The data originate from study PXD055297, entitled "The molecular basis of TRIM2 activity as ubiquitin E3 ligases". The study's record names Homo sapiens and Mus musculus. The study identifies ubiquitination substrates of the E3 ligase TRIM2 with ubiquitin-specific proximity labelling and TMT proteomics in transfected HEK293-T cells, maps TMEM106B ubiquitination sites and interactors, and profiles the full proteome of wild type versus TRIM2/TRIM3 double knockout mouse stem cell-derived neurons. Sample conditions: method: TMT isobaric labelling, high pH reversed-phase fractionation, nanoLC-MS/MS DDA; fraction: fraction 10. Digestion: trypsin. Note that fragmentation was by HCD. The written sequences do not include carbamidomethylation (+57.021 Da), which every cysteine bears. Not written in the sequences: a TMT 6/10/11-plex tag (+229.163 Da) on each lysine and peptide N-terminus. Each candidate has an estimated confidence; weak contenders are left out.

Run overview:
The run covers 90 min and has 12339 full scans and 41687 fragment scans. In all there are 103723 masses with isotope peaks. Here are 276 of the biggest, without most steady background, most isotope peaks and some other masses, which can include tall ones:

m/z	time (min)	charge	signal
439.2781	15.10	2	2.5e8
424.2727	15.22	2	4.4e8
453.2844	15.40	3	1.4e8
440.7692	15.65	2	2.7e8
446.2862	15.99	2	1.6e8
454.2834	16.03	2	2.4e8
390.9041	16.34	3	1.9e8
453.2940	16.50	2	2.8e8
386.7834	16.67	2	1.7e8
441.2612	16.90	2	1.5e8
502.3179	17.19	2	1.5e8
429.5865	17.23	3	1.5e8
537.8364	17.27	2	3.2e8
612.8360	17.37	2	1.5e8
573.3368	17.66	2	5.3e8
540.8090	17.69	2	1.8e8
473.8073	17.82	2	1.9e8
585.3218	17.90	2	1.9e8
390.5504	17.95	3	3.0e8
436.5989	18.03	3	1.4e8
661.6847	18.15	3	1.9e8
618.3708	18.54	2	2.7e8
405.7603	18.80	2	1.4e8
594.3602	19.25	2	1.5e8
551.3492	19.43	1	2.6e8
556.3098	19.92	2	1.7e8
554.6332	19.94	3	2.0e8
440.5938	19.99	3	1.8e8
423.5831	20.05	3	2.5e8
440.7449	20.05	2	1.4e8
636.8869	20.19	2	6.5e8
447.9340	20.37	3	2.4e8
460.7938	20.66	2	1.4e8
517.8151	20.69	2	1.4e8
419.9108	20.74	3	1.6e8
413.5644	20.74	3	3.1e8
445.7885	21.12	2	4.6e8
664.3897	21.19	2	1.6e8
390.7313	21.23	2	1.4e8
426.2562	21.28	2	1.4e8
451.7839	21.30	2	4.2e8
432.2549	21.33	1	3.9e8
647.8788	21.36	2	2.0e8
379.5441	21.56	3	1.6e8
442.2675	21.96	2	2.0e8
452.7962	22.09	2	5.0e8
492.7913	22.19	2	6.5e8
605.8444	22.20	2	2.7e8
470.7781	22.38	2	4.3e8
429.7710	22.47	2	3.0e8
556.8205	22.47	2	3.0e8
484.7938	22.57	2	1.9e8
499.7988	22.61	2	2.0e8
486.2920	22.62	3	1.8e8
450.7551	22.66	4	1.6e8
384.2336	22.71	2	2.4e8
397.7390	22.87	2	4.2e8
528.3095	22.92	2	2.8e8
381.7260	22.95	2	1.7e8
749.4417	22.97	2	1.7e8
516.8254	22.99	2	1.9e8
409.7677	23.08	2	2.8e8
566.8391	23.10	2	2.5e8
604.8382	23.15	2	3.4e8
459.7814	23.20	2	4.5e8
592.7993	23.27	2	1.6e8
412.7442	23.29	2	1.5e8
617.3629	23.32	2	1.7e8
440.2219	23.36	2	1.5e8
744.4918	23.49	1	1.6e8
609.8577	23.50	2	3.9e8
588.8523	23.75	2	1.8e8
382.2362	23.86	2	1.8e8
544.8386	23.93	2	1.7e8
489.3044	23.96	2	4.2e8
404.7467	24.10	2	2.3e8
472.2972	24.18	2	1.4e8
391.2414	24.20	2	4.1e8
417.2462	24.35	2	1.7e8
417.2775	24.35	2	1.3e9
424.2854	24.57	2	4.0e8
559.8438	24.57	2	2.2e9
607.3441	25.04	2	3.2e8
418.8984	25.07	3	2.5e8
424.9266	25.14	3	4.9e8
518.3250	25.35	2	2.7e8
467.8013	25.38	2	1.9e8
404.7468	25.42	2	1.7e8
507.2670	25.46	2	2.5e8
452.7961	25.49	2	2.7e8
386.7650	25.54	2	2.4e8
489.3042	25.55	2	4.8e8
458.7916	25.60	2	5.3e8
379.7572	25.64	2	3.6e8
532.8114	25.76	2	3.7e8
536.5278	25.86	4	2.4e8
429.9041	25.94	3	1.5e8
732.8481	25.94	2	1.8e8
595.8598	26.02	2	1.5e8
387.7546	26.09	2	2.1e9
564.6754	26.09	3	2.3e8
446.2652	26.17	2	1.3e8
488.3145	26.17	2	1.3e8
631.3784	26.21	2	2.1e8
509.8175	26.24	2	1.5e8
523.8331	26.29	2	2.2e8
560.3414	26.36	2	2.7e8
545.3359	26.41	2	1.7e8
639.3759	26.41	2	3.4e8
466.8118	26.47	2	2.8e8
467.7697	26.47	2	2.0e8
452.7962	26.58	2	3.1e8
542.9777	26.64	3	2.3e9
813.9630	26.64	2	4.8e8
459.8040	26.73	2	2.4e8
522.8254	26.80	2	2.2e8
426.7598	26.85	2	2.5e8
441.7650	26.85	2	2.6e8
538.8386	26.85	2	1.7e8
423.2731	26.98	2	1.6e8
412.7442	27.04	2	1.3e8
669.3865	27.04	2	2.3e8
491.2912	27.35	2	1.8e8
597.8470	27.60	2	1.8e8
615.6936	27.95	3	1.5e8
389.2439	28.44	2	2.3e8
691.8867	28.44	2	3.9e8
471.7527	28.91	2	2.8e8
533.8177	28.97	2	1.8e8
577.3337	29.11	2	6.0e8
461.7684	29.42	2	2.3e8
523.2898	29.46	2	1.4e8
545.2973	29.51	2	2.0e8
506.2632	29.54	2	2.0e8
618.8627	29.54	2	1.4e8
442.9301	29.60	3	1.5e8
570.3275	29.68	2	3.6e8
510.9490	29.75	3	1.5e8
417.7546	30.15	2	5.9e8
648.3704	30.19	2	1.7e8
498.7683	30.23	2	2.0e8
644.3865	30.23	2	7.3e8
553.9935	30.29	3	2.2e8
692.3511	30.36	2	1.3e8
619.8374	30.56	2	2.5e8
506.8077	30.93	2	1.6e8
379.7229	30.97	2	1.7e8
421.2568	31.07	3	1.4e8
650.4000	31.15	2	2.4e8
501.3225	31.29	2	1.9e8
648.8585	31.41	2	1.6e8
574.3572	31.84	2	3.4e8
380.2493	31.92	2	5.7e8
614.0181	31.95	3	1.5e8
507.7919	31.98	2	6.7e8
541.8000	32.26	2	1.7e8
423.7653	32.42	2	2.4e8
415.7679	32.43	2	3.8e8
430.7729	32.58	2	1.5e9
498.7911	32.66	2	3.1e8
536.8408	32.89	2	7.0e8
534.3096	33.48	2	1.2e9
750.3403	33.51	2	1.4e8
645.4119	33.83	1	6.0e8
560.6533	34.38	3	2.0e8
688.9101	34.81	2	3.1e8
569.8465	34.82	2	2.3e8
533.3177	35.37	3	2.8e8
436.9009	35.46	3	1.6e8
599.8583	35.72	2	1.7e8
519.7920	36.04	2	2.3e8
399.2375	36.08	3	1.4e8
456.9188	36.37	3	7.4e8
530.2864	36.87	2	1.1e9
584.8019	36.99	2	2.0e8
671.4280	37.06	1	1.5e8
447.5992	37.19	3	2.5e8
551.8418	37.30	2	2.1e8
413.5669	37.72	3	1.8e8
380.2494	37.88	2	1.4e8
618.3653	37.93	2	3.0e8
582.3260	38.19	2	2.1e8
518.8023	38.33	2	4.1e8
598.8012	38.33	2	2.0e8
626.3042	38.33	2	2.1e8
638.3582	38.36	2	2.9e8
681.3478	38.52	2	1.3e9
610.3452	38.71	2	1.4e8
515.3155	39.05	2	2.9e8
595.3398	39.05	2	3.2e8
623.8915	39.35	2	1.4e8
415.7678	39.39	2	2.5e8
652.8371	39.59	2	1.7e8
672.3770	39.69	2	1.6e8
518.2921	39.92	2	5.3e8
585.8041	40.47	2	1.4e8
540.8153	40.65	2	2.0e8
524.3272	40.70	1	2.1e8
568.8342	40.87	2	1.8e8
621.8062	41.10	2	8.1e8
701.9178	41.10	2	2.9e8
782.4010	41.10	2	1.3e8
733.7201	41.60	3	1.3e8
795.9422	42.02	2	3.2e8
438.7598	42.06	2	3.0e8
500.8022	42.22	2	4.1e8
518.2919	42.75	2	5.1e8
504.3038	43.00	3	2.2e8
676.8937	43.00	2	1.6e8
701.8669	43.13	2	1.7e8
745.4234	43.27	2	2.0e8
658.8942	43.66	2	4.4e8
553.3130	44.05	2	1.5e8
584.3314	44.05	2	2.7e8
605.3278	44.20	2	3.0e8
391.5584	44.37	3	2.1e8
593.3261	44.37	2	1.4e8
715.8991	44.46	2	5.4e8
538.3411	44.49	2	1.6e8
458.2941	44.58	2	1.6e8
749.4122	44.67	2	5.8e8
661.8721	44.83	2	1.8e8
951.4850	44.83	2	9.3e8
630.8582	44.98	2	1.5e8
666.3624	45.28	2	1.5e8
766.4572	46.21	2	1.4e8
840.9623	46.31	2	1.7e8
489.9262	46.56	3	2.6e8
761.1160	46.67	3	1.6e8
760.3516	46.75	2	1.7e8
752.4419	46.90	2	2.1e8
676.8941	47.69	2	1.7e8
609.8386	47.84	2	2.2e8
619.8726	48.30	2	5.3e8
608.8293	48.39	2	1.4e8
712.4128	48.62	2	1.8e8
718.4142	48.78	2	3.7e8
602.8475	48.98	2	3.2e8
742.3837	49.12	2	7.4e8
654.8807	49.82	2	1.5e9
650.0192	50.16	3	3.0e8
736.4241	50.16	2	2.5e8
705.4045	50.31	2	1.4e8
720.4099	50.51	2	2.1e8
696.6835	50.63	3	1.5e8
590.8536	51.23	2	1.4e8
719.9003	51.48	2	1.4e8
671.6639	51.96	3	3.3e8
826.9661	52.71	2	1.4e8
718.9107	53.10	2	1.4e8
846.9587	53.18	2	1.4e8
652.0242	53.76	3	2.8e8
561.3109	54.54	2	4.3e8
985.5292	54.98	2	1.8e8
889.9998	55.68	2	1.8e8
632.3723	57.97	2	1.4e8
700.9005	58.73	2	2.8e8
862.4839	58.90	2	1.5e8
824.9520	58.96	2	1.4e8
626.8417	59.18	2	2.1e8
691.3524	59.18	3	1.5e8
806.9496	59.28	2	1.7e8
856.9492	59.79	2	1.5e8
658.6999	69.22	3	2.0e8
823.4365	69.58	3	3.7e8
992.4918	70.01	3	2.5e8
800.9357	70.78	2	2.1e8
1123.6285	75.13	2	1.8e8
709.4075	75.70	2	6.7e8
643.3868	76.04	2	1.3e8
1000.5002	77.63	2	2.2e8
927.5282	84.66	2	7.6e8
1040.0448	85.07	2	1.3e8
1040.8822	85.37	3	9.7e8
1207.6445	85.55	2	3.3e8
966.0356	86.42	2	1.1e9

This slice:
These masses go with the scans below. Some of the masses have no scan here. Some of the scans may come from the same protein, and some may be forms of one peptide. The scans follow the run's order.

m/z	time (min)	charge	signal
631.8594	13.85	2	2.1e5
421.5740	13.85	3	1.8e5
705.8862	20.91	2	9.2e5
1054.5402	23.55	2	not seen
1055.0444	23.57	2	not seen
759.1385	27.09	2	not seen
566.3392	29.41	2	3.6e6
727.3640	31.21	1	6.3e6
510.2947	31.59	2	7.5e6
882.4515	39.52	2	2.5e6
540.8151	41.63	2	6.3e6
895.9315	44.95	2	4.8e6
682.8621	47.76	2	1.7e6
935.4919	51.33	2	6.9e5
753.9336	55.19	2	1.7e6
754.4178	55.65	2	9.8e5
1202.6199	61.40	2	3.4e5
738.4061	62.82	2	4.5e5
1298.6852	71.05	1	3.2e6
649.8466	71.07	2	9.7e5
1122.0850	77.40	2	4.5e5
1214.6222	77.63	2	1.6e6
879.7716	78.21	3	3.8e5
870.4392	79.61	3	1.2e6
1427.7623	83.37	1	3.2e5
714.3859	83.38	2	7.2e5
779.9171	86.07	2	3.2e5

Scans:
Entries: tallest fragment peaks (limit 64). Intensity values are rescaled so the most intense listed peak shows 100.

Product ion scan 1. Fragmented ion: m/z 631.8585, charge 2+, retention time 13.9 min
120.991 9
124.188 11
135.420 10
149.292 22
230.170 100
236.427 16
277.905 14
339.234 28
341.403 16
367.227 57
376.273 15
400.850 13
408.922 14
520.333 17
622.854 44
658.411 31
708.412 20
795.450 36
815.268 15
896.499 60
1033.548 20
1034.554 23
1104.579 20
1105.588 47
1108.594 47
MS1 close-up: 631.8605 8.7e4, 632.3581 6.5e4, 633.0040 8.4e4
Match: HTSSTGSK (98%)
From: Calpastatin (Cast, P51125)
Fragment matches:
120.991 9 ?
124.188 11 ?
135.420 10 ?
149.292 22 ?
230.170 100 whole tag
236.427 16 ?
277.905 14 ?
339.234 28 a1
341.403 16 ?
367.227 57 b1
376.273 15 y1
400.850 13 ?
408.922 14 ?
520.333 17 y3
622.854 44 p-H2O^2
658.411 31 ?
708.412 20 y5
795.450 36 y6
815.268 15 ?
896.499 60 y7
1033.548 20 ?
1034.554 23 ?
1104.579 20 ?
1105.588 47 ?
1108.594 47 ?

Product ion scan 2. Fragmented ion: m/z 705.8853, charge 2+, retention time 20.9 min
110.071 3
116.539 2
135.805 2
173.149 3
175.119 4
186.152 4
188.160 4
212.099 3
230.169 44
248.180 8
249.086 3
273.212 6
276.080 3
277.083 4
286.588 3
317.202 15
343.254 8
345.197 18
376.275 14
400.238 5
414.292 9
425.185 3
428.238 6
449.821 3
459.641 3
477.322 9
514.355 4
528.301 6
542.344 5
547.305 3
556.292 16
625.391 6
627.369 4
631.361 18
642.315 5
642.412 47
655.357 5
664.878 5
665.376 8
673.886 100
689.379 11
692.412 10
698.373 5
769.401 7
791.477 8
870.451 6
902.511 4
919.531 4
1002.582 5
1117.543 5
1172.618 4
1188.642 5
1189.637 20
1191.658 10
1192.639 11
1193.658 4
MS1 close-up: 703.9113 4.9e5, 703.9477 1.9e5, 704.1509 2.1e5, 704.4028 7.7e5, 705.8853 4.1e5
Match: DM[Oxidation]QVNTTK (99%)
From: Lysosomal dipeptide transporter MFSD1 (Mfsd1, Q9DC37)
Fragment matches:
110.071 3 ?
116.539 2 ?
135.805 2 ?
173.149 3 ?
175.119 4 ?
186.152 4 ?
188.160 4 ?
212.099 3 ?
230.169 44 whole tag
248.180 8 ?
249.086 3 ?
273.212 6 ?
276.080 3 ?
277.083 4 ?
286.588 3 ?
317.202 15 a1
343.254 8 ?
345.197 18 b1
376.275 14 y1
400.238 5 ?
414.292 9 ?
425.185 3 ?
428.238 6 ?
449.821 3 ?
459.641 3 ?
477.322 9 y2
514.355 4 ?
528.301 6 ?
542.344 5 ?
547.305 3 ?
556.292 16 b3-CH4SO
625.391 6 ?
627.369 4 ?
631.361 18 ?
642.315 5 ?
642.412 47 ?
655.357 5 b4-CH4SO
664.878 5 ?
665.376 8 ?
673.886 100 p-CH4SO^2
689.379 11 ?
692.412 10 y4
698.373 5 ?
769.401 7 b5-CH4SO
791.477 8 y5
870.451 6 b6-CH4SO
902.511 4 y6-NH3
919.531 4 y6
1002.582 5 ?
1117.543 5 ?
1172.618 4 ?
1188.642 5 ?
1189.637 20 ?
1191.658 10 ?
1192.639 11 ?
1193.658 4 ?

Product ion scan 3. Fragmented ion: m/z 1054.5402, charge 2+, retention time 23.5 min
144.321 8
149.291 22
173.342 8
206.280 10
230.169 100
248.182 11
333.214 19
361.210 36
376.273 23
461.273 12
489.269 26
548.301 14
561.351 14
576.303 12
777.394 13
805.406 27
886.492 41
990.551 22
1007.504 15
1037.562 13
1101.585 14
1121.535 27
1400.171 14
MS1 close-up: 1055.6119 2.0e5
Match: MQSTQTTNTPNNANK (99%)
From: Terminal nucleotidyltransferase 4B (Tent4b, Q68ED3)
Fragment matches:
144.321 8 ?
149.291 22 ?
173.342 8 ?
206.280 10 ?
230.169 100 whole tag
248.182 11 ?
333.214 19 a1
361.210 36 b1
376.273 23 y1
461.273 12 a2
489.269 26 b2
548.301 14 a3
561.351 14 y3
576.303 12 b3
777.394 13 ?
805.406 27 b5
886.492 41 y6
990.551 22 ?
1007.504 15 b7
1037.562 13 ?
1101.585 14 y8
1121.535 27 b8
1400.171 14 ?

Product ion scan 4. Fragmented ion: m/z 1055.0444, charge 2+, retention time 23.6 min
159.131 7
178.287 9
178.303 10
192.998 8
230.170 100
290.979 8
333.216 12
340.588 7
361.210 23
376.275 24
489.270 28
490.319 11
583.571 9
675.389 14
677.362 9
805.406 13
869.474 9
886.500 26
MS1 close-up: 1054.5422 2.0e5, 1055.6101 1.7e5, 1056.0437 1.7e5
Match: MQSTQTTNTPNNANK picked at isotope +1 (99%)
From: Terminal nucleotidyltransferase 4B (Tent4b, Q68ED3)
Fragment matches:
159.131 7 ?
178.287 9 ?
178.303 10 ?
192.998 8 ?
230.170 100 whole tag
290.979 8 ?
333.216 12 a1
340.588 7 ?
361.210 23 b1
376.275 24 y1
489.270 28 b2
490.319 11 y2
583.571 9 ?
675.389 14 ?
677.362 9 ?
805.406 13 b5
869.474 9 y6-NH3
886.500 26 y6

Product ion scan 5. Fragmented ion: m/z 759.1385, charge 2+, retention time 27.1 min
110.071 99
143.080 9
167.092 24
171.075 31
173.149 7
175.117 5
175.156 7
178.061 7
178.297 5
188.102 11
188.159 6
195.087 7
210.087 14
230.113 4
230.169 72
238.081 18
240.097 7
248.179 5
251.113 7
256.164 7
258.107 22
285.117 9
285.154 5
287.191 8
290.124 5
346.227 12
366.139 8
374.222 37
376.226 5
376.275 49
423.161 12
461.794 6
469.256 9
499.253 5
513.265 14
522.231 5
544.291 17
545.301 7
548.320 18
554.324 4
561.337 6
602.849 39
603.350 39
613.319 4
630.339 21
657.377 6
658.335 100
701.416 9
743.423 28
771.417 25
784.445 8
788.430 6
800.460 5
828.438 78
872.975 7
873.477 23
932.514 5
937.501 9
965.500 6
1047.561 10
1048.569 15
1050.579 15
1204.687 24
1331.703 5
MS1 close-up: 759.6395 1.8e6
Match: no peptide assigned

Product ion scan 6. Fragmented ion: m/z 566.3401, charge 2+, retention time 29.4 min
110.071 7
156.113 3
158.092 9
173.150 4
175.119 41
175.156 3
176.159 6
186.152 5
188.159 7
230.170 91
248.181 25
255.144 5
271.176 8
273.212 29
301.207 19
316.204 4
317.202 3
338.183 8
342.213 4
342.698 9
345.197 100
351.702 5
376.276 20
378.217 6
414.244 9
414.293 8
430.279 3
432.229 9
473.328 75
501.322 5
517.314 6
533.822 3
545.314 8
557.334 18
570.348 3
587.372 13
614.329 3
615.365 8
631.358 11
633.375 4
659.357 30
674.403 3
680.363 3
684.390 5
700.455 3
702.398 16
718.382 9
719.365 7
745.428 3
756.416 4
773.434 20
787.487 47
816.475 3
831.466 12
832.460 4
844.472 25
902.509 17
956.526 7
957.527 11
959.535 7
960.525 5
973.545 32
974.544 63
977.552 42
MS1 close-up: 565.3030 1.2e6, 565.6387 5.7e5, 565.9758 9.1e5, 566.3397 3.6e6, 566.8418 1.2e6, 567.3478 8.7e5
Match: ALSNSAAIR (90%)
From: Arf-GAP with GTPase, ANK repeat and PH domain-containing protein 3 (Agap3, Q8VHH5)
Fragment matches:
110.071 7 ?
156.113 3 ?
158.092 9 y1-NH3
173.150 4 ?
175.119 41 y1
175.156 3 ?
176.159 6 ?
186.152 5 ?
188.159 7 ?
230.170 91 whole tag
248.181 25 ?
255.144 5 ?
271.176 8 y2-NH3
273.212 29 a1
301.207 19 b1
316.204 4 ?
317.202 3 ?
338.183 8 ?
342.213 4 y3-NH3
342.698 9 ?
345.197 100 ?
351.702 5 ?
376.276 20 ?
378.217 6 ?
414.244 9 ?
414.293 8 b2
430.279 3 y4
432.229 9 ?
473.328 75 a3
501.322 5 b3
517.314 6 y5
533.822 3 ?
545.314 8 ?
557.334 18 p-H2O^2
570.348 3 ?
587.372 13 a4
614.329 3 y6-NH3
615.365 8 b4
631.358 11 y6
633.375 4 ?
659.357 30 ?
674.403 3 a5
680.363 3 ?
684.390 5 b5-H2O
700.455 3 ?
702.398 16 b5
718.382 9 y7
719.365 7 ?
745.428 3 ?
756.416 4 ?
773.434 20 b6
787.487 47 ?
816.475 3 a7
831.466 12 y8
832.460 4 ?
844.472 25 b7
902.509 17 ?
956.526 7 ?
957.527 11 ?
959.535 7 ?
960.525 5 ?
973.545 32 ?
974.544 63 ?
977.552 42 ?

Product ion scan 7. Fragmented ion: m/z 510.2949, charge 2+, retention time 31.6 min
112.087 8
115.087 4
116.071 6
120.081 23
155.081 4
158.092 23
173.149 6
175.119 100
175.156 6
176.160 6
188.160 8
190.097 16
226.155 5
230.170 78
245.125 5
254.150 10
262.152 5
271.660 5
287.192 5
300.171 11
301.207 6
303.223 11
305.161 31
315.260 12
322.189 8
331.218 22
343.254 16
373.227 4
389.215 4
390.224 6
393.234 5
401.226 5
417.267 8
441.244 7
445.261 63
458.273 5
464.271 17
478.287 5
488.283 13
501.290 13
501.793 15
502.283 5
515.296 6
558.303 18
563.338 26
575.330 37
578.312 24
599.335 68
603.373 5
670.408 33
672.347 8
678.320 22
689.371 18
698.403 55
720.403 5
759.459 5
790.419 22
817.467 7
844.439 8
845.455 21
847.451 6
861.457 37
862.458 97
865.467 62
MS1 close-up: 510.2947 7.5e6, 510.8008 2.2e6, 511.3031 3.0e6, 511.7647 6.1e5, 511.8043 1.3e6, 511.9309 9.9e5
Match: TNPGVFR (95%)
From: FRY like transcription coactivator (Fryl, F8VQ05)
Fragment matches:
112.087 8 Imm-R-NH3
115.087 4 ?
116.071 6 ?
120.081 23 Imm-F
155.081 4 int. PG
158.092 23 y1-NH3
173.149 6 ?
175.119 100 y1
175.156 6 ?
176.160 6 ?
188.160 8 ?
190.097 16 ?
226.155 5 ?
230.170 78 whole tag
245.125 5 ?
254.150 10 int. PGV
262.152 5 ?
271.660 5 ?
287.192 5 ?
300.171 11 ?
301.207 6 ?
303.223 11 a1
305.161 31 y2-NH3
315.260 12 ?
322.189 8 y2
331.218 22 b1
343.254 16 ?
373.227 4 ?
389.215 4 ?
390.224 6 ?
393.234 5 ?
401.226 5 ?
417.267 8 a2
441.244 7 ?
445.261 63 b2
458.273 5 ?
464.271 17 ?
478.287 5 ?
488.283 13 ?
501.290 13 p-H2O^2
501.793 15 p-H2O^2 iso1
502.283 5 ?
515.296 6 ?
558.303 18 y5-NH3
563.338 26 ?
575.330 37 y5
578.312 24 ?
599.335 68 b4
603.373 5 ?
670.408 33 a5
672.347 8 y6-NH3
678.320 22 ?
689.371 18 y6
698.403 55 b5
720.403 5 ?
759.459 5 ?
790.419 22 ?
817.467 7 ?
844.439 8 ?
845.455 21 ?
847.451 6 ?
861.457 37 ?
862.458 97 ?
865.467 62 ?

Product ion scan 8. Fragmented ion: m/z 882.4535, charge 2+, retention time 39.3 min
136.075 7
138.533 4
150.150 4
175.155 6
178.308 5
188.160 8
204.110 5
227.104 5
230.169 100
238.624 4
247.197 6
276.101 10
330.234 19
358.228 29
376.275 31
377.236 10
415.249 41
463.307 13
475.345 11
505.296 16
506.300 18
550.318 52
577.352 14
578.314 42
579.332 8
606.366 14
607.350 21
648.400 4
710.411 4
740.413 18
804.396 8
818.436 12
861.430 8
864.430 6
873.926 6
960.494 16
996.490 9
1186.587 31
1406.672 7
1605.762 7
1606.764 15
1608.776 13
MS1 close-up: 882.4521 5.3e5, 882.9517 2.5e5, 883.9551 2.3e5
Match: QGYPEGYYNSK (99%)
From: Protein transport protein Sec16A (Sec16a, E9QAT4)
Fragment matches:
136.075 7 Imm-Y
138.533 4 ?
150.150 4 ?
175.155 6 ?
178.308 5 ?
188.160 8 ?
204.110 5 ?
227.104 5 int. PE
230.169 100 whole tag
238.624 4 ?
247.197 6 ?
276.101 10 ?
330.234 19 a1
358.228 29 b1
376.275 31 y1
377.236 10 ?
415.249 41 b2
463.307 13 y2
475.345 11 ?
505.296 16 ?
506.300 18 ?
550.318 52 a3
577.352 14 y3
578.314 42 b3
579.332 8 ?
606.366 14 ?
607.350 21 ?
648.400 4 ?
710.411 4 ?
740.413 18 y4
804.396 8 b5
818.436 12 ?
861.430 8 b6
864.430 6 ?
873.926 6 ?
960.494 16 y6
996.490 9 ?
1186.587 31 y8
1406.672 7 y10
1605.762 7 ?
1606.764 15 ?
1608.776 13 ?

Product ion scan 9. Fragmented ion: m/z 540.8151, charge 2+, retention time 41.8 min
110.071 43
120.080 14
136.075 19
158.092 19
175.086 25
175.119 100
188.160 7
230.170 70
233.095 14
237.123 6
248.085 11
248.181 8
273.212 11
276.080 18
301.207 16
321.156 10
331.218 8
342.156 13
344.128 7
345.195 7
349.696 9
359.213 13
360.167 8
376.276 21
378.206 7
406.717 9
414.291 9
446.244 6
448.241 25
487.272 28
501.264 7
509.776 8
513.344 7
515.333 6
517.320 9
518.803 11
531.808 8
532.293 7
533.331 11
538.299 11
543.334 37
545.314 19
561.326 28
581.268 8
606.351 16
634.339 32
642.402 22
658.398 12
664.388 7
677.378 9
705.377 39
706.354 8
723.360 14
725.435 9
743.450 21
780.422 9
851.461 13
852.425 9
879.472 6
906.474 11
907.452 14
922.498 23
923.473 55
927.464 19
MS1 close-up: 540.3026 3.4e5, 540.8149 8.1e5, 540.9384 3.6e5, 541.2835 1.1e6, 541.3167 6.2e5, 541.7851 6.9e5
Match: ALESLYR (40%) / AIESLYR (10%)
The I/L forms fit the peaks equally well.
From: FRY like transcription coactivator (Fryl, F8VQ05) (or a close relative), if the peptide is right
Fragment matches (first sequence):
110.071 43 ?
120.080 14 ?
136.075 19 Imm-Y
158.092 19 y1-NH3
175.086 25 ?
175.119 100 y1
188.160 7 ?
230.170 70 whole tag
233.095 14 ?
237.123 6 ?
248.085 11 ?
248.181 8 ?
273.212 11 a1
276.080 18 ?
301.207 16 b1
321.156 10 y2-NH3
331.218 8 ?
342.156 13 ?
344.128 7 ?
345.195 7 ?
349.696 9 ?
359.213 13 ?
360.167 8 ?
376.276 21 ?
378.206 7 ?
406.717 9 ?
414.291 9 b2
446.244 6 ?
448.241 25 ?
487.272 28 ?
501.264 7 ?
509.776 8 ?
513.344 7 ?
515.333 6 ?
517.320 9 ?
518.803 11 ?
531.808 8 p-H2O^2
532.293 7 ?
533.331 11 ?
538.299 11 y4
543.334 37 b3
545.314 19 ?
561.326 28 ?
581.268 8 ?
606.351 16 ?
634.339 32 ?
642.402 22 ?
658.398 12 ?
664.388 7 ?
677.378 9 ?
705.377 39 ?
706.354 8 ?
723.360 14 ?
725.435 9 b5-H2O
743.450 21 b5
780.422 9 y6
851.461 13 ?
852.425 9 ?
879.472 6 ?
906.474 11 ?
907.452 14 ?
922.498 23 ?
923.473 55 ?
927.464 19 ?

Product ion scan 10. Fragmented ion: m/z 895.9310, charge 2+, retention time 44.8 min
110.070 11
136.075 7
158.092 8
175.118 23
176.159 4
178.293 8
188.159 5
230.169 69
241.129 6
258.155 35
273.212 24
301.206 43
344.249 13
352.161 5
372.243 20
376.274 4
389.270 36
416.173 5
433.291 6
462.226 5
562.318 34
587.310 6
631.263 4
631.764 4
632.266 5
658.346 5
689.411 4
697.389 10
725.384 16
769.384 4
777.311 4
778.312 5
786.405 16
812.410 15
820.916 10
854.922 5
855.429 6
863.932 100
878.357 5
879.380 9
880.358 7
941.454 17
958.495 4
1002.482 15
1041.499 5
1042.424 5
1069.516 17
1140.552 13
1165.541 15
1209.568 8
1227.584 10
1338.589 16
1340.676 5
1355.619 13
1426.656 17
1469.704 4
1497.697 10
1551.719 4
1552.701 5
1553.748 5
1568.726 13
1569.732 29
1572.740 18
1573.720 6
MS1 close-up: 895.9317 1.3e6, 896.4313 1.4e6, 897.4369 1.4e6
Match: no peptide assigned

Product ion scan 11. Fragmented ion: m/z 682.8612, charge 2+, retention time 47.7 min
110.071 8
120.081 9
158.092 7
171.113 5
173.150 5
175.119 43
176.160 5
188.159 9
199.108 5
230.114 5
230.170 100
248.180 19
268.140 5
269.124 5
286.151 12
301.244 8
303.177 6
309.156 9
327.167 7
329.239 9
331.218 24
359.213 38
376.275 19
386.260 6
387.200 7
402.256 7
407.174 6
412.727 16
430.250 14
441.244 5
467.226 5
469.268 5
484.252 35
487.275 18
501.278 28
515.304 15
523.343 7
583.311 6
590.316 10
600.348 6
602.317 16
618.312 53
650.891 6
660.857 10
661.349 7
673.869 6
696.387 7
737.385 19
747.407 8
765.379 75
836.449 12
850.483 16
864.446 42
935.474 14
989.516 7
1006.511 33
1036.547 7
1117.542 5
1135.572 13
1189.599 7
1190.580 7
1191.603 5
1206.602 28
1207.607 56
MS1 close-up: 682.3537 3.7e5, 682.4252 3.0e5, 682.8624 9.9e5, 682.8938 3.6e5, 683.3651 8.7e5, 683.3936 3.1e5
Match: EAGMFVPTQR (99%)
From: Choline-phosphate cytidylyltransferase B (Pcyt1b, Q811Q9)
Fragment matches:
110.071 8 ?
120.081 9 Imm-F
158.092 7 y1-NH3
171.113 5 int. PT-CO
173.150 5 ?
175.119 43 y1
176.160 5 ?
188.159 9 ?
199.108 5 int. PT
230.114 5 int. TQ
230.170 100 whole tag
248.180 19 ?
268.140 5 ?
269.124 5 ?
286.151 12 y2-NH3
301.244 8 ?
303.177 6 y2
309.156 9 int. PTQ-H2O
327.167 7 int. PTQ
329.239 9 ?
331.218 24 a1
359.213 38 b1
376.275 19 ?
386.260 6 ?
387.200 7 y3-NH3
402.256 7 a2
407.174 6 int. AGMF
412.727 16 ?
430.250 14 b2
441.244 5 ?
467.226 5 ?
469.268 5 ?
484.252 35 y4-NH3
487.275 18 b3
501.278 28 y4
515.304 15 ?
523.343 7 ?
583.311 6 ?
590.316 10 a4
600.348 6 y5
602.317 16 ?
618.312 53 b4
650.891 6 ?
660.857 10 ?
661.349 7 ?
673.869 6 ?
696.387 7 ?
737.385 19 a5
747.407 8 y6
765.379 75 b5
836.449 12 a6
850.483 16 ?
864.446 42 b6
935.474 14 y8
989.516 7 ?
1006.511 33 y9
1036.547 7 ?
1117.542 5 ?
1135.572 13 ?
1189.599 7 ?
1190.580 7 ?
1191.603 5 ?
1206.602 28 ?
1207.607 56 ?

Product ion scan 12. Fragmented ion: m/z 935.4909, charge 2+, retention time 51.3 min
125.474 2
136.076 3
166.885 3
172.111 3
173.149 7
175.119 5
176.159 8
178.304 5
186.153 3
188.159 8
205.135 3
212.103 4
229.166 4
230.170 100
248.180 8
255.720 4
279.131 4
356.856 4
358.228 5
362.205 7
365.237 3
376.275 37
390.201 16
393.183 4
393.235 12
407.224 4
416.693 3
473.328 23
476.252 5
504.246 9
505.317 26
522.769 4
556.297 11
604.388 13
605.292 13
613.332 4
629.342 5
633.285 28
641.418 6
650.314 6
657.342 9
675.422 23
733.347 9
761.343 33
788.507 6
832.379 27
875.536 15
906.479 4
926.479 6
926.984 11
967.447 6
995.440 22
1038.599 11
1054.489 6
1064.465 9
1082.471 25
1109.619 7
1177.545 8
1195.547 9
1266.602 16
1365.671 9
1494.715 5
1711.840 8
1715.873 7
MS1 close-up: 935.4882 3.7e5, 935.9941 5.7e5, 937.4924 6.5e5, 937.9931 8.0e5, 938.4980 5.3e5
Match: CNEQAYSLAVEK (50%) / CNEQAYSIAVEK (50%)
The I/L forms fit the peaks equally well.
From: NADH dehydrogenase [ubiquinone] iron-sulfur protein 2, mitochondrial (Ndufs2, Q91WD5)
Fragment matches (first sequence):
125.474 2 ?
136.076 3 Imm-Y
166.885 3 ?
172.111 3 ?
173.149 7 ?
175.119 5 ?
176.159 8 ?
178.304 5 ?
186.153 3 ?
188.159 8 ?
205.135 3 ?
212.103 4 ?
229.166 4 ?
230.170 100 whole tag
248.180 8 ?
255.720 4 ?
279.131 4 ?
356.856 4 ?
358.228 5 ?
362.205 7 a1
365.237 3 ?
376.275 37 y1
390.201 16 b1
393.183 4 ?
393.235 12 ?
407.224 4 ?
416.693 3 ?
473.328 23 ?
476.252 5 a2
504.246 9 b2
505.317 26 y2
522.769 4 ?
556.297 11 ?
604.388 13 y3
605.292 13 a3
613.332 4 ?
629.342 5 ?
633.285 28 b3
641.418 6 ?
650.314 6 ?
657.342 9 ?
675.422 23 y4
733.347 9 a4
761.343 33 b4
788.507 6 y5
832.379 27 b5
875.536 15 y6
906.479 4 ?
926.479 6 p-H2O^2
926.984 11 p-NH3^2
967.447 6 a6
995.440 22 b6
1038.599 11 y7
1054.489 6 ?
1064.465 9 b7-H2O
1082.471 25 b7
1109.619 7 ?
1177.545 8 b8-H2O
1195.547 9 b8
1266.602 16 b9
1365.671 9 b10
1494.715 5 b11
1711.840 8 ?
1715.873 7 ?

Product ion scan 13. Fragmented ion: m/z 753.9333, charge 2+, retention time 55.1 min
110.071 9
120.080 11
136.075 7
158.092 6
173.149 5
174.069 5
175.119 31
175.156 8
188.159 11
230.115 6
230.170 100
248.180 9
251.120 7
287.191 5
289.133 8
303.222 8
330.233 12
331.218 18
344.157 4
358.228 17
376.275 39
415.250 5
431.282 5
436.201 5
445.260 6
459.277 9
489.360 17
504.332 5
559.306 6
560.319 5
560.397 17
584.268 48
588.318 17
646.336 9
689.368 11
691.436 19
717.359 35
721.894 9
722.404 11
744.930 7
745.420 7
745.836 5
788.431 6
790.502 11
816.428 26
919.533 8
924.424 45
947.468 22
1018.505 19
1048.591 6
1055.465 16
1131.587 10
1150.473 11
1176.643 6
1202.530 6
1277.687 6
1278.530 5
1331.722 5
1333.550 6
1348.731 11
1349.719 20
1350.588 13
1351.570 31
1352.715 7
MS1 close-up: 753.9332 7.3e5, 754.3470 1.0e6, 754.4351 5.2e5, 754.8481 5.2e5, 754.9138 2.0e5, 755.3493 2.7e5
Match: TQEEVMALK (99%)
From: ERC protein 2 (Erc2, Q6PH08)
Fragment matches:
110.071 9 ?
120.080 11 ?
136.075 7 ?
158.092 6 ?
173.149 5 ?
174.069 5 ?
175.119 31 ?
175.156 8 ?
188.159 11 ?
230.115 6 ?
230.170 100 whole tag
248.180 9 ?
251.120 7 ?
287.191 5 ?
289.133 8 ?
303.222 8 a1
330.233 12 ?
331.218 18 b1
344.157 4 ?
358.228 17 ?
376.275 39 y1
415.250 5 ?
431.282 5 a2
436.201 5 ?
445.260 6 ?
459.277 9 b2
489.360 17 y2
504.332 5 ?
559.306 6 ?
560.319 5 a3
560.397 17 y3
584.268 48 ?
588.318 17 b3
646.336 9 ?
689.368 11 a4
691.436 19 y4
717.359 35 b4
721.894 9 ?
722.404 11 ?
744.930 7 p-H2O^2
745.420 7 p-NH3^2
745.836 5 ?
788.431 6 a5
790.502 11 y5
816.428 26 b5
919.533 8 ?
924.424 45 ?
947.468 22 b6
1018.505 19 b7
1048.591 6 y7
1055.465 16 ?
1131.587 10 b8
1150.473 11 ?
1176.643 6 y8
1202.530 6 ?
1277.687 6 ?
1278.530 5 ?
1331.722 5 ?
1333.550 6 ?
1348.731 11 ?
1349.719 20 ?
1350.588 13 ?
1351.570 31 ?
1352.715 7 ?
Likely also present: QSNSYDMFMR [z=2] - y1 175.119, b2 445.260, b3 559.306, y4 584.268, b4 646.336, b6 924.424, b7 1055.465, b8 1202.530

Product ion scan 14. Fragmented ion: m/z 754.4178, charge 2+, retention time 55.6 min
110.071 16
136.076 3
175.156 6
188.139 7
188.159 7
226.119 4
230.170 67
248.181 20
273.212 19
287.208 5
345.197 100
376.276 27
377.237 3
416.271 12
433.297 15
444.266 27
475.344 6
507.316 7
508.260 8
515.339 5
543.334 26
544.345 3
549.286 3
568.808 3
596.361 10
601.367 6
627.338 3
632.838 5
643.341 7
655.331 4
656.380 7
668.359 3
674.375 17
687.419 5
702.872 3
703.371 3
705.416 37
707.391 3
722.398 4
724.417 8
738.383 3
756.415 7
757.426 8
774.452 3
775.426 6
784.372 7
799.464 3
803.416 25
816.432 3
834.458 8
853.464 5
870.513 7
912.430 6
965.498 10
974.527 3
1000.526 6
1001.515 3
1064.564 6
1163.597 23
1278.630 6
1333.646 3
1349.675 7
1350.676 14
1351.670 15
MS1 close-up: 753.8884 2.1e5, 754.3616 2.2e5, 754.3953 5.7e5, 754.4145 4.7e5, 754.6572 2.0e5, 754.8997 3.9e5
Match: DVVMEPTMK (99%)
From: RNA cytidine acetyltransferase (Nat10, Q8K224)
Fragment matches:
110.071 16 ?
136.076 3 ?
175.156 6 ?
188.139 7 ?
188.159 7 ?
226.119 4 ?
230.170 67 whole tag
248.181 20 ?
273.212 19 ?
287.208 5 ?
345.197 100 b1
376.276 27 y1
377.237 3 ?
416.271 12 a2
433.297 15 ?
444.266 27 b2
475.344 6 ?
507.316 7 y2
508.260 8 ?
515.339 5 a3
543.334 26 b3
544.345 3 ?
549.286 3 ?
568.808 3 ?
596.361 10 ?
601.367 6 ?
627.338 3 ?
632.838 5 ?
643.341 7 ?
655.331 4 ?
656.380 7 ?
668.359 3 ?
674.375 17 b4
687.419 5 ?
702.872 3 ?
703.371 3 ?
705.416 37 y4
707.391 3 ?
722.398 4 ?
724.417 8 ?
738.383 3 ?
756.415 7 ?
757.426 8 ?
774.452 3 ?
775.426 6 a5
784.372 7 ?
799.464 3 ?
803.416 25 b5
816.432 3 ?
834.458 8 y5
853.464 5 ?
870.513 7 ?
912.430 6 ?
965.498 10 y6
974.527 3 ?
1000.526 6 ?
1001.515 3 b7
1064.564 6 y7
1163.597 23 ?
1278.630 6 ?
1333.646 3 ?
1349.675 7 ?
1350.676 14 ?
1351.670 15 ?

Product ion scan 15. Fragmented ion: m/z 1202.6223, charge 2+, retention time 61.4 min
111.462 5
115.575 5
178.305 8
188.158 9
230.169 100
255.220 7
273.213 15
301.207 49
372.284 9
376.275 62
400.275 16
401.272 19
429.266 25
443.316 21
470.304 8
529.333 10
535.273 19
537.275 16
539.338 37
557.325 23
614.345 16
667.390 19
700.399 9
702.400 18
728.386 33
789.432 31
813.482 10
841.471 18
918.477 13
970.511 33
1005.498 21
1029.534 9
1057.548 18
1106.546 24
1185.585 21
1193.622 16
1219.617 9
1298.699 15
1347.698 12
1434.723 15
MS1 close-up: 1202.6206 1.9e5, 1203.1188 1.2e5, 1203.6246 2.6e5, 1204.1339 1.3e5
Match: AQQGNLESQLTSESYYK (99%)
From: 52 kDa repressor of the inhibitor of the protein kinase (Thap12, Q9CUX1)
Fragment matches:
111.462 5 ?
115.575 5 ?
178.305 8 ?
188.158 9 ?
230.169 100 whole tag
255.220 7 ?
273.213 15 a1
301.207 49 b1
372.284 9 ?
376.275 62 y1
400.275 16 ?
401.272 19 a2
429.266 25 b2
443.316 21 ?
470.304 8 ?
529.333 10 a3
535.273 19 ?
537.275 16 ?
539.338 37 y2
557.325 23 b3
614.345 16 b4
667.390 19 ?
700.399 9 ?
702.400 18 y3
728.386 33 b5
789.432 31 y4
813.482 10 ?
841.471 18 b6
918.477 13 y5
970.511 33 b7
1005.498 21 y6
1029.534 9 ?
1057.548 18 b8
1106.546 24 y7
1185.585 21 ?
1193.622 16 p-H2O^2
1219.617 9 ?
1298.699 15 b10
1347.698 12 y9
1434.723 15 y10

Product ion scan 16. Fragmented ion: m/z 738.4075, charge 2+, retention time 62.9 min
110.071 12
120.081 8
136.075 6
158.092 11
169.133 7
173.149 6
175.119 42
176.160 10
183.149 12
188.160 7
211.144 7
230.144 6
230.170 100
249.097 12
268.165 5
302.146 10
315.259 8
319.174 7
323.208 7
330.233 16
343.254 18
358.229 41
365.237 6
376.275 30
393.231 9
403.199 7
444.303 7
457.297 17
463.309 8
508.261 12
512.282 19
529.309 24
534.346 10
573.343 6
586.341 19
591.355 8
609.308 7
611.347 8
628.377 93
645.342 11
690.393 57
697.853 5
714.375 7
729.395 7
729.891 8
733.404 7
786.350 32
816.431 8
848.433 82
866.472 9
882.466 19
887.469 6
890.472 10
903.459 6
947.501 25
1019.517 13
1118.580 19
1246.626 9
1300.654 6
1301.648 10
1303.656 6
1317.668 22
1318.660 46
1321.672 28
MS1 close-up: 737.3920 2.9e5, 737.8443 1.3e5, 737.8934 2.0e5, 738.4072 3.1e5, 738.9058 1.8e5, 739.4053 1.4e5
Match: QVEFDVPIGSR (99%)
From: NADH dehydrogenase [ubiquinone] iron-sulfur protein 2, mitochondrial (Ndufs2, Q91WD5)
Fragment matches:
110.071 12 ?
120.081 8 Imm-F
136.075 6 ?
158.092 11 y1-NH3
169.133 7 ?
173.149 6 ?
175.119 42 y1
176.160 10 ?
183.149 12 int. PI-CO
188.160 7 ?
211.144 7 int. PI
230.144 6 ?
230.170 100 whole tag
249.097 12 ?
268.165 5 int. PIG
302.146 10 y3-NH3
315.259 8 ?
319.174 7 y3
323.208 7 ?
330.233 16 a1
343.254 18 ?
358.229 41 b1
365.237 6 ?
376.275 30 ?
393.231 9 ?
403.199 7 ?
444.303 7 ?
457.297 17 b2
463.309 8 ?
508.261 12 ?
512.282 19 y5-NH3
529.309 24 y5
534.346 10 ?
573.343 6 ?
586.341 19 b3
591.355 8 ?
609.308 7 ?
611.347 8 y6-NH3
628.377 93 y6
645.342 11 ?
690.393 57 ?
697.853 5 ?
714.375 7 ?
729.395 7 p-H2O^2
729.891 8 p-NH3^2
733.404 7 b4
786.350 32 ?
816.431 8 ?
848.433 82 b5
866.472 9 ?
882.466 19 ?
887.469 6 ?
890.472 10 y8
903.459 6 ?
947.501 25 b6
1019.517 13 y9
1118.580 19 y10
1246.626 9 ?
1300.654 6 ?
1301.648 10 ?
1303.656 6 ?
1317.668 22 ?
1318.660 46 ?
1321.672 28 ?

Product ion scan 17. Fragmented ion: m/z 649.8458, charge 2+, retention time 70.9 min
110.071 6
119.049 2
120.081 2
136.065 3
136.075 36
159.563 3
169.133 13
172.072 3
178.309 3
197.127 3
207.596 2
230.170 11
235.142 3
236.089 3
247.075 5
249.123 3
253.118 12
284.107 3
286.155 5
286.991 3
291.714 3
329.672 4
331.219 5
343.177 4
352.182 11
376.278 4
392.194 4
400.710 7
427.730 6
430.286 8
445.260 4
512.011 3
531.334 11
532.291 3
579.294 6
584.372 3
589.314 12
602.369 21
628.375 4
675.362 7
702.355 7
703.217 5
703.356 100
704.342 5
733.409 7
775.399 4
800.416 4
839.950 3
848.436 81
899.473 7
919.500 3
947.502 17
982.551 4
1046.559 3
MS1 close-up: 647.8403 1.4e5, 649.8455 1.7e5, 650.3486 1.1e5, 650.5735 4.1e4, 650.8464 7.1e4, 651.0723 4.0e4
Match: TVTAMDVVYA (99%)
From: Histone H4 (H4c1, P62806)
Fragment matches:
110.071 6 ?
119.049 2 ?
120.081 2 ?
136.065 3 ?
136.075 36 Imm-Y
159.563 3 ?
169.133 13 ?
172.072 3 ?
178.309 3 ?
197.127 3 ?
207.596 2 ?
230.170 11 whole tag
235.142 3 ?
236.089 3 ?
247.075 5 int. MD
249.123 3 ?
253.118 12 y2
284.107 3 ?
286.155 5 ?
286.991 3 ?
291.714 3 ?
329.672 4 ?
331.219 5 b1
343.177 4 ?
352.182 11 y3
376.278 4 ?
392.194 4 ?
400.710 7 ?
427.730 6 ?
430.286 8 b2
445.260 4 ?
512.011 3 ?
531.334 11 b3
532.291 3 ?
579.294 6 ?
584.372 3 ?
589.314 12 ?
602.369 21 b4
628.375 4 ?
675.362 7 ?
702.355 7 ?
703.217 5 ?
703.356 100 ?
704.342 5 ?
733.409 7 b5
775.399 4 ?
800.416 4 ?
839.950 3 ?
848.436 81 b6
899.473 7 ?
919.500 3 ?
947.502 17 b7
982.551 4 ?
1046.559 3 b8

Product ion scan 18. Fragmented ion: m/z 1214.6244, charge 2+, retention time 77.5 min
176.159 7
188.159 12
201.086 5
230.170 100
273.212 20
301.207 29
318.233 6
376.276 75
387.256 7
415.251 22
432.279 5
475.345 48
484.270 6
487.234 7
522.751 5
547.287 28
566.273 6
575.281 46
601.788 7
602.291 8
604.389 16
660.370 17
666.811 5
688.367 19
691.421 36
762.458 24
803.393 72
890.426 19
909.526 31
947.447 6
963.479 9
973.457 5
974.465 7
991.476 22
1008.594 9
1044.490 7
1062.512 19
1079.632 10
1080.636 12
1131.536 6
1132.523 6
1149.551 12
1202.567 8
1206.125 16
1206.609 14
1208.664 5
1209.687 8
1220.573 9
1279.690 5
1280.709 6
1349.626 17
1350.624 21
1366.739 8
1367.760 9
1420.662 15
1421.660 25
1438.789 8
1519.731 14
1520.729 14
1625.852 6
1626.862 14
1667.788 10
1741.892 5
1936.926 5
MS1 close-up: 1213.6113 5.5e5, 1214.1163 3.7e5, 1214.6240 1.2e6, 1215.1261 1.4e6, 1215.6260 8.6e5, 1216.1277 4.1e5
Match: ANCIDSTASAEAVFASEVK (99%)
From: rRNA 2'-O-methyltransferase fibrillarin (Fbl, P35550)
Fragment matches:
176.159 7 ?
188.159 12 ?
201.086 5 int. AE
230.170 100 whole tag
273.212 20 a1
301.207 29 b1
318.233 6 ?
376.276 75 y1
387.256 7 a2
415.251 22 b2
432.279 5 ?
475.345 48 y2
484.270 6 ?
487.234 7 ?
522.751 5 ?
547.287 28 a3
566.273 6 ?
575.281 46 b3
601.788 7 ?
602.291 8 ?
604.389 16 y3
660.370 17 a4
666.811 5 ?
688.367 19 b4
691.421 36 y4
762.458 24 y5
803.393 72 b5
890.426 19 b6
909.526 31 y6
947.447 6 ?
963.479 9 a7
973.457 5 b7-H2O
974.465 7 ?
991.476 22 b7
1008.594 9 y7
1044.490 7 b8-H2O
1062.512 19 b8
1079.632 10 y8
1080.636 12 y8 iso1
1131.536 6 b9-H2O
1132.523 6 b9-NH3
1149.551 12 b9
1202.567 8 b10-H2O
1206.125 16 p-NH3^2
1206.609 14 ?
1208.664 5 y9
1209.687 8 ?
1220.573 9 b10
1279.690 5 ?
1280.709 6 ?
1349.626 17 b11
1350.624 21 b11 iso1
1366.739 8 y11
1367.760 9 ?
1420.662 15 b12
1421.660 25 b12 iso1
1438.789 8 ?
1519.731 14 b13
1520.729 14 b13 iso1
1625.852 6 y14
1626.862 14 ?
1667.788 10 ?
1741.892 5 ?
1936.926 5 ?

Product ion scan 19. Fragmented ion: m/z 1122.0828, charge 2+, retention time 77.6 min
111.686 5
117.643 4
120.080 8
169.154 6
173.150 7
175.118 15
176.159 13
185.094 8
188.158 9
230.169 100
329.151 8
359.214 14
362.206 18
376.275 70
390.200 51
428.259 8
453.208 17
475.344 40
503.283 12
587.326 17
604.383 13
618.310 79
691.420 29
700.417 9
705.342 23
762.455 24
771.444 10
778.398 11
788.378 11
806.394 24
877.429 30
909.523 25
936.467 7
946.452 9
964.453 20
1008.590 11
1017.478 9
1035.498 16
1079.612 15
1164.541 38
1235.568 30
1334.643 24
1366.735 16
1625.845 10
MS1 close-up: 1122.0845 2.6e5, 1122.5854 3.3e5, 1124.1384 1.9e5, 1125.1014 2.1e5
Compared with scan 18, the neutral mass is about 185.08 Da lighter. The peaks in common include that scan's y3, y4, y5, y6, y7, y8, y11 and y14. Moved by the same mass: scan 18's b3 to 390.200 (b1 here), b4 to 503.283 (b2 here), b5 to 618.310 (b3 here), b6 to 705.342 (b4 here), b7 to 806.394 (b5 here).
Match: CIDSTASAEAVFASEVK (99%)
From: rRNA 2'-O-methyltransferase fibrillarin (Fbl, P35550)
Fragment matches:
111.686 5 ?
117.643 4 ?
120.080 8 Imm-F
169.154 6 ?
173.150 7 ?
175.118 15 ?
176.159 13 ?
185.094 8 ?
188.158 9 ?
230.169 100 whole tag
329.151 8 ?
359.214 14 ?
362.206 18 a1
376.275 70 y1
390.200 51 b1
428.259 8 ?
453.208 17 ?
475.344 40 y2
503.283 12 b2
587.326 17 ?
604.383 13 y3
618.310 79 b3
691.420 29 y4
700.417 9 ?
705.342 23 b4
762.455 24 y5
771.444 10 ?
778.398 11 a5
788.378 11 b5-H2O
806.394 24 b5
877.429 30 b6
909.523 25 y6
936.467 7 a7
946.452 9 b7-H2O
964.453 20 b7
1008.590 11 y7
1017.478 9 b8-H2O
1035.498 16 b8
1079.612 15 y8
1164.541 38 b9
1235.568 30 b10
1334.643 24 b11
1366.735 16 y11
1625.845 10 y14

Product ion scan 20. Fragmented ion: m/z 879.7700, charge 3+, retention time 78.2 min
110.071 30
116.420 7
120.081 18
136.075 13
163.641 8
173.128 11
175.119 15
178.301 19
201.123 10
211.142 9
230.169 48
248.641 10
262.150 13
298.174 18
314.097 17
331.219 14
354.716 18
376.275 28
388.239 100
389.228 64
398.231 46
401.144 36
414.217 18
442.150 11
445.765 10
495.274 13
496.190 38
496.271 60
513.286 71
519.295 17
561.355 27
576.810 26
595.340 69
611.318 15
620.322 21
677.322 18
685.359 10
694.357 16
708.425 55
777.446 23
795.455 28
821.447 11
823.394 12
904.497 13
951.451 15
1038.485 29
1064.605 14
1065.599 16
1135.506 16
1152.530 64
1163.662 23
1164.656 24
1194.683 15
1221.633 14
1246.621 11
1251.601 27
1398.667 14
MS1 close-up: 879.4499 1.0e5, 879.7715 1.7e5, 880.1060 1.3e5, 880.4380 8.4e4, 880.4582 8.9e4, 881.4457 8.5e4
Match: EHVISIEDSFVNSQEW[Dioxidation]TLSR (85%)
From: Arf-GAP with GTPase, ANK repeat and PH domain-containing protein 3 (Agap3, Q8VHH5)
Fragment matches:
110.071 30 Imm-H
116.420 7 ?
120.081 18 Imm-F
136.075 13 ?
163.641 8 ?
173.128 11 int. IS-CO
175.119 15 y1
178.301 19 ?
201.123 10 int. IS
211.142 9 ?
230.169 48 whole tag
248.641 10 b2^2
262.150 13 y2
298.174 18 b3^2
314.097 17 ?
331.219 14 a1
354.716 18 b4^2
376.275 28 ?
388.239 100 ?
389.228 64 b5-H2O^2
398.231 46 b5^2
401.144 36 ?
414.217 18 ?
442.150 11 ?
445.765 10 b6-H2O^2
495.274 13 ?
496.190 38 ?
496.271 60 b2
513.286 71 ?
519.295 17 b7^2
561.355 27 ?
576.810 26 b8^2
595.340 69 b3
611.318 15 b9-H2O^2
620.322 21 b9^2
677.322 18 y5-NH3
685.359 10 ?
694.357 16 y5
708.425 55 b4
777.446 23 b5-H2O
795.455 28 b5
821.447 11 ?
823.394 12 y6
904.497 13 ?
951.451 15 y7
1038.485 29 y8
1064.605 14 ?
1065.599 16 ?
1135.506 16 y9-NH3
1152.530 64 y9
1163.662 23 ?
1164.656 24 ?
1194.683 15 ?
1221.633 14 b9-H2O
1246.621 11 ?
1251.601 27 y10
1398.667 14 y11

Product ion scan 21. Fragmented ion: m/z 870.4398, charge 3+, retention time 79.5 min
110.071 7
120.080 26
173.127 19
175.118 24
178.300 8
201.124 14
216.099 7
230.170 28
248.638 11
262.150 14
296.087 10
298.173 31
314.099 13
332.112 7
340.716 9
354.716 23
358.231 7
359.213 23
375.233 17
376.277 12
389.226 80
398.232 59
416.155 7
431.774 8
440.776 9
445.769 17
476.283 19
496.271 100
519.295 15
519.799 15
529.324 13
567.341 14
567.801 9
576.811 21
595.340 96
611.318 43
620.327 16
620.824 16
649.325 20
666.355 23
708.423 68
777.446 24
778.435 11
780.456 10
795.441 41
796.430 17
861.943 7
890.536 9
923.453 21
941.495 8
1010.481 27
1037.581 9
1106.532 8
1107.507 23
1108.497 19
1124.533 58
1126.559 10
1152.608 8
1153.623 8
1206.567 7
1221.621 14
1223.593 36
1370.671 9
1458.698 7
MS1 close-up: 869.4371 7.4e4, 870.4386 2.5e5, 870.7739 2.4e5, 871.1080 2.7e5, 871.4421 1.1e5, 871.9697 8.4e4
Relative to scan 20, the neutral mass is about 27.99 Da lighter. The peaks in common include scan 20's b4, b4^2, b5^2, b7^2, b8^2, b9^2, y1 and y2. Shifted by that mass: that scan's y5 to 666.355, y7 to 923.453, y8 to 1010.481, y9 to 1124.533, y10 to 1223.593.
Match: EHVISIEDSFVNSQEW[Trp->Kynurenin]TLSR (90%)
From: Arf-GAP with GTPase, ANK repeat and PH domain-containing protein 3 (Agap3, Q8VHH5)
Fragment matches:
110.071 7 Imm-H
120.080 26 Imm-F
173.127 19 int. IS-CO
175.118 24 y1
178.300 8 ?
201.124 14 int. IS
216.099 7 int. SQ
230.170 28 whole tag
248.638 11 b2^2
262.150 14 y2
296.087 10 ?
298.173 31 b3^2
314.099 13 ?
332.112 7 ?
340.716 9 ?
354.716 23 b4^2
358.231 7 ?
359.213 23 b1
375.233 17 y3
376.277 12 ?
389.226 80 b5-H2O^2
398.232 59 b5^2
416.155 7 ?
431.774 8 ?
440.776 9 ?
445.769 17 b6-H2O^2
476.283 19 y4
496.271 100 b2
519.295 15 b7^2
519.799 15 b7^2 iso1
529.324 13 ?
567.341 14 a3
567.801 9 b8-H2O^2
576.811 21 b8^2
595.340 96 b3
611.318 43 b9-H2O^2
620.327 16 b9^2
620.824 16 b9^2 iso1
649.325 20 y5-NH3
666.355 23 y5
708.423 68 b4
777.446 24 b5-H2O
778.435 11 ?
780.456 10 ?
795.441 41 ?
796.430 17 ?
861.943 7 ?
890.536 9 b6-H2O
923.453 21 y7
941.495 8 ?
1010.481 27 y8
1037.581 9 b7
1106.532 8 y9-H2O
1107.507 23 y9-NH3
1108.497 19 ?
1124.533 58 y9
1126.559 10 ?
1152.608 8 b8
1153.623 8 ?
1206.567 7 y10-NH3
1221.621 14 b9-H2O
1223.593 36 y10
1370.671 9 y11
1458.698 7 ?

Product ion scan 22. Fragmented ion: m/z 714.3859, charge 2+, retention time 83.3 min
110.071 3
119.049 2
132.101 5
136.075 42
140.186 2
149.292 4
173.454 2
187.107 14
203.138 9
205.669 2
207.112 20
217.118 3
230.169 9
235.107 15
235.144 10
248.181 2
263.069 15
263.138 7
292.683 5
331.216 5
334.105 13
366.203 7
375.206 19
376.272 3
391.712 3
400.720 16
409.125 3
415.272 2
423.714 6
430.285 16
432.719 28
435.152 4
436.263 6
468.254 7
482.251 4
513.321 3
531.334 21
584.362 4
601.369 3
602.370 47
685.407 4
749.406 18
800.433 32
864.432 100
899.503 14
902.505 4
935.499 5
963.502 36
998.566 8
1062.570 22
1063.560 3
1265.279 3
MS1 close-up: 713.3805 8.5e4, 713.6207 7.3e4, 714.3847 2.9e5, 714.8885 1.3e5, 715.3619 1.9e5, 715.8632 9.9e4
Against scan 17, this peptide measures about 129.08 Da heavier. The peaks in common include that scan's b1, b2, b3 and b4.
Match: TVTAM[Oxidation]DVVYAL (99%)
From: Histone H4 (H4c1, P62806)
Fragment matches:
110.071 3 ?
119.049 2 ?
132.101 5 y1
136.075 42 Imm-Y
140.186 2 ?
149.292 4 ?
173.454 2 ?
187.107 14 ?
203.138 9 y2
205.669 2 ?
207.112 20 int. YA-CO
217.118 3 ?
230.169 9 whole tag
235.107 15 int. YA
235.144 10 int. VY-CO
248.181 2 ?
263.069 15 int. M[Oxidation]D
263.138 7 int. VY
292.683 5 ?
331.216 5 b1
334.105 13 int. AM[Oxidation]D
366.203 7 y3
375.206 19 ?
376.272 3 ?
391.712 3 ?
400.720 16 ?
409.125 3 ?
415.272 2 ?
423.714 6 ?
430.285 16 b2
432.719 28 ?
435.152 4 int. TAM[Oxidation]D
436.263 6 ?
468.254 7 ?
482.251 4 ?
513.321 3 b3-H2O
531.334 21 b3
584.362 4 b4-H2O
601.369 3 ?
602.370 47 b4
685.407 4 b5-CH4SO
749.406 18 b5
800.433 32 b6-CH4SO
864.432 100 b6
899.503 14 b7-CH4SO
902.505 4 ?
935.499 5 a7
963.502 36 b7
998.566 8 b8-CH4SO
1062.570 22 b8
1063.560 3 ?
1265.279 3 ?

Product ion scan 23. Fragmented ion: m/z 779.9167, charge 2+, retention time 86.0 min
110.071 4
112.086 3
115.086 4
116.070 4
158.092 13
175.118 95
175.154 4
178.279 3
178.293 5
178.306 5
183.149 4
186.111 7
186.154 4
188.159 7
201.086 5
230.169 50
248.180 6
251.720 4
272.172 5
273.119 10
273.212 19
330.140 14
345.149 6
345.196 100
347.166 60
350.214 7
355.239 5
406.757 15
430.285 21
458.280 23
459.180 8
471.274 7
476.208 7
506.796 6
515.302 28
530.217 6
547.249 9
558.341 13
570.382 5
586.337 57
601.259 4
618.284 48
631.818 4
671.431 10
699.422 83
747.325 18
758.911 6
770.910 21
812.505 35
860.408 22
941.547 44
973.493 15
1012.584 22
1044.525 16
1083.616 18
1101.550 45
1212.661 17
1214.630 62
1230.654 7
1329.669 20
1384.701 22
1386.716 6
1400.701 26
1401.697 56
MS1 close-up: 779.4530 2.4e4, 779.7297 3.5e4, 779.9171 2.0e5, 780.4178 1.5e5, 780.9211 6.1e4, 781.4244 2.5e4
Match: DLGALIEAAEGDR (99%)
From: TELO2-interacting protein 2 (Tti2, Q8BGV4)
Fragment matches:
110.071 4 ?
112.086 3 Imm-R-NH3
115.086 4 ?
116.070 4 ?
158.092 13 y1-NH3
175.118 95 y1
175.154 4 ?
178.279 3 ?
178.293 5 ?
178.306 5 ?
183.149 4 ?
186.111 7 ?
186.154 4 ?
188.159 7 ?
201.086 5 int. EA
230.169 50 whole tag
248.180 6 ?
251.720 4 ?
272.172 5 ?
273.119 10 y2-NH3
273.212 19 ?
330.140 14 y3-NH3
345.149 6 ?
345.196 100 b1
347.166 60 y3
350.214 7 ?
355.239 5 ?
406.757 15 ?
430.285 21 a2
458.280 23 b2
459.180 8 y4-NH3
471.274 7 ?
476.208 7 y4
506.796 6 ?
515.302 28 b3
530.217 6 y5-NH3
547.249 9 y5
558.341 13 a4
570.382 5 ?
586.337 57 b4
601.259 4 y6-NH3
618.284 48 y6
631.818 4 ?
671.431 10 a5
699.422 83 b5
747.325 18 y7
758.911 6 ?
770.910 21 p-H2O^2
812.505 35 b6
860.408 22 y8
941.547 44 b7
973.493 15 y9
1012.584 22 b8
1044.525 16 y10
1083.616 18 b9
1101.550 45 y11
1212.661 17 b10
1214.630 62 y12
1230.654 7 ?
1329.669 20 ?
1384.701 22 b12
1386.716 6 ?
1400.701 26 ?
1401.697 56 ?

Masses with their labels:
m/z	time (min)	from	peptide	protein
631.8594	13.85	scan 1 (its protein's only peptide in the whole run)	HTSSTGSK	Cast (rests on one peptide)
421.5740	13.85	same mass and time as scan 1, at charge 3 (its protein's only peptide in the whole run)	HTSSTGSK	Cast (rests on one peptide)
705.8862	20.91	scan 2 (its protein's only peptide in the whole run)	DM[Oxidation]QVNTTK	Mfsd1 (rests on one peptide)
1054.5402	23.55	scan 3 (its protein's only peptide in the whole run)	MQSTQTTNTPNNANK	Tent4b (rests on one peptide)
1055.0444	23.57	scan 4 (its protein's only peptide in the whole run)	MQSTQTTNTPNNANK picked at isotope +1	Tent4b (rests on one peptide)
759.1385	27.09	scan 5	unassigned	-
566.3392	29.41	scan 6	ALSNSAAIR	Agap3
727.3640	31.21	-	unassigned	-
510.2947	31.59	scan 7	TNPGVFR	Fryl
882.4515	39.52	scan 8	QGYPEGYYNSK	Sec16a
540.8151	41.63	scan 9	ALESLYR (only a guess)	Fryl (or a close relative), if the peptide is right
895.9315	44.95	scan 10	unassigned	-
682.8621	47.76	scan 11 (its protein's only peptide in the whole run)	EAGMFVPTQR	Pcyt1b (rests on one peptide)
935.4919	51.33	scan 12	CNEQAYSLAVEK (I or L uncertain)	Ndufs2
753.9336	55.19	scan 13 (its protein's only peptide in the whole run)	TQEEVMALK	Erc2 (rests on one peptide)
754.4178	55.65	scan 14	DVVMEPTMK	Nat10
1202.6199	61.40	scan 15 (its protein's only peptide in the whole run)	AQQGNLESQLTSESYYK	Thap12 (rests on one peptide)
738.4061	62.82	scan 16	QVEFDVPIGSR	Ndufs2
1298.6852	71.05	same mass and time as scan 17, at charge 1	TVTAMDVVYA	H4c1
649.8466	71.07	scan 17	TVTAMDVVYA	H4c1
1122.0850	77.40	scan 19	CIDSTASAEAVFASEVK	Fbl
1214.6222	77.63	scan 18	ANCIDSTASAEAVFASEVK	Fbl
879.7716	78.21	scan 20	EHVISIEDSFVNSQEW[Dioxidation]TLSR	Agap3
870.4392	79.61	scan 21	EHVISIEDSFVNSQEW[Trp->Kynurenin]TLSR	Agap3
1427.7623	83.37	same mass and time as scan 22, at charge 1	TVTAM[Oxidation]DVVYAL	H4c1
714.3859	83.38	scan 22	TVTAM[Oxidation]DVVYAL	H4c1
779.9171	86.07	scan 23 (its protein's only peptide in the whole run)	DLGALIEAAEGDR	Tti2 (rests on one peptide)

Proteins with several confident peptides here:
- Scans 6, 20 and 21: 2 peptides of Arf-GAP with GTPase, ANK repeat and PH domain-containing protein 3 (Agap3, Q8VHH5). These scans cover residues 61-69 and 103-122 of its 910 residues.
- Scans 12 and 16: 2 peptides of NADH dehydrogenase [ubiquinone] iron-sulfur protein 2, mitochondrial (Ndufs2, Q91WD5). These scans cover residues 146-157 and 313-323 of its 463 residues.
- Scans 17 and 22: 2 peptides of Histone H4 (H4c1, P62806). These scans cover residues 81-91 of its 103 residues.
- Scans 18 and 19: 2 peptides of rRNA 2'-O-methyltransferase fibrillarin (Fbl, P35550). These scans cover residues 272-290 of its 327 residues.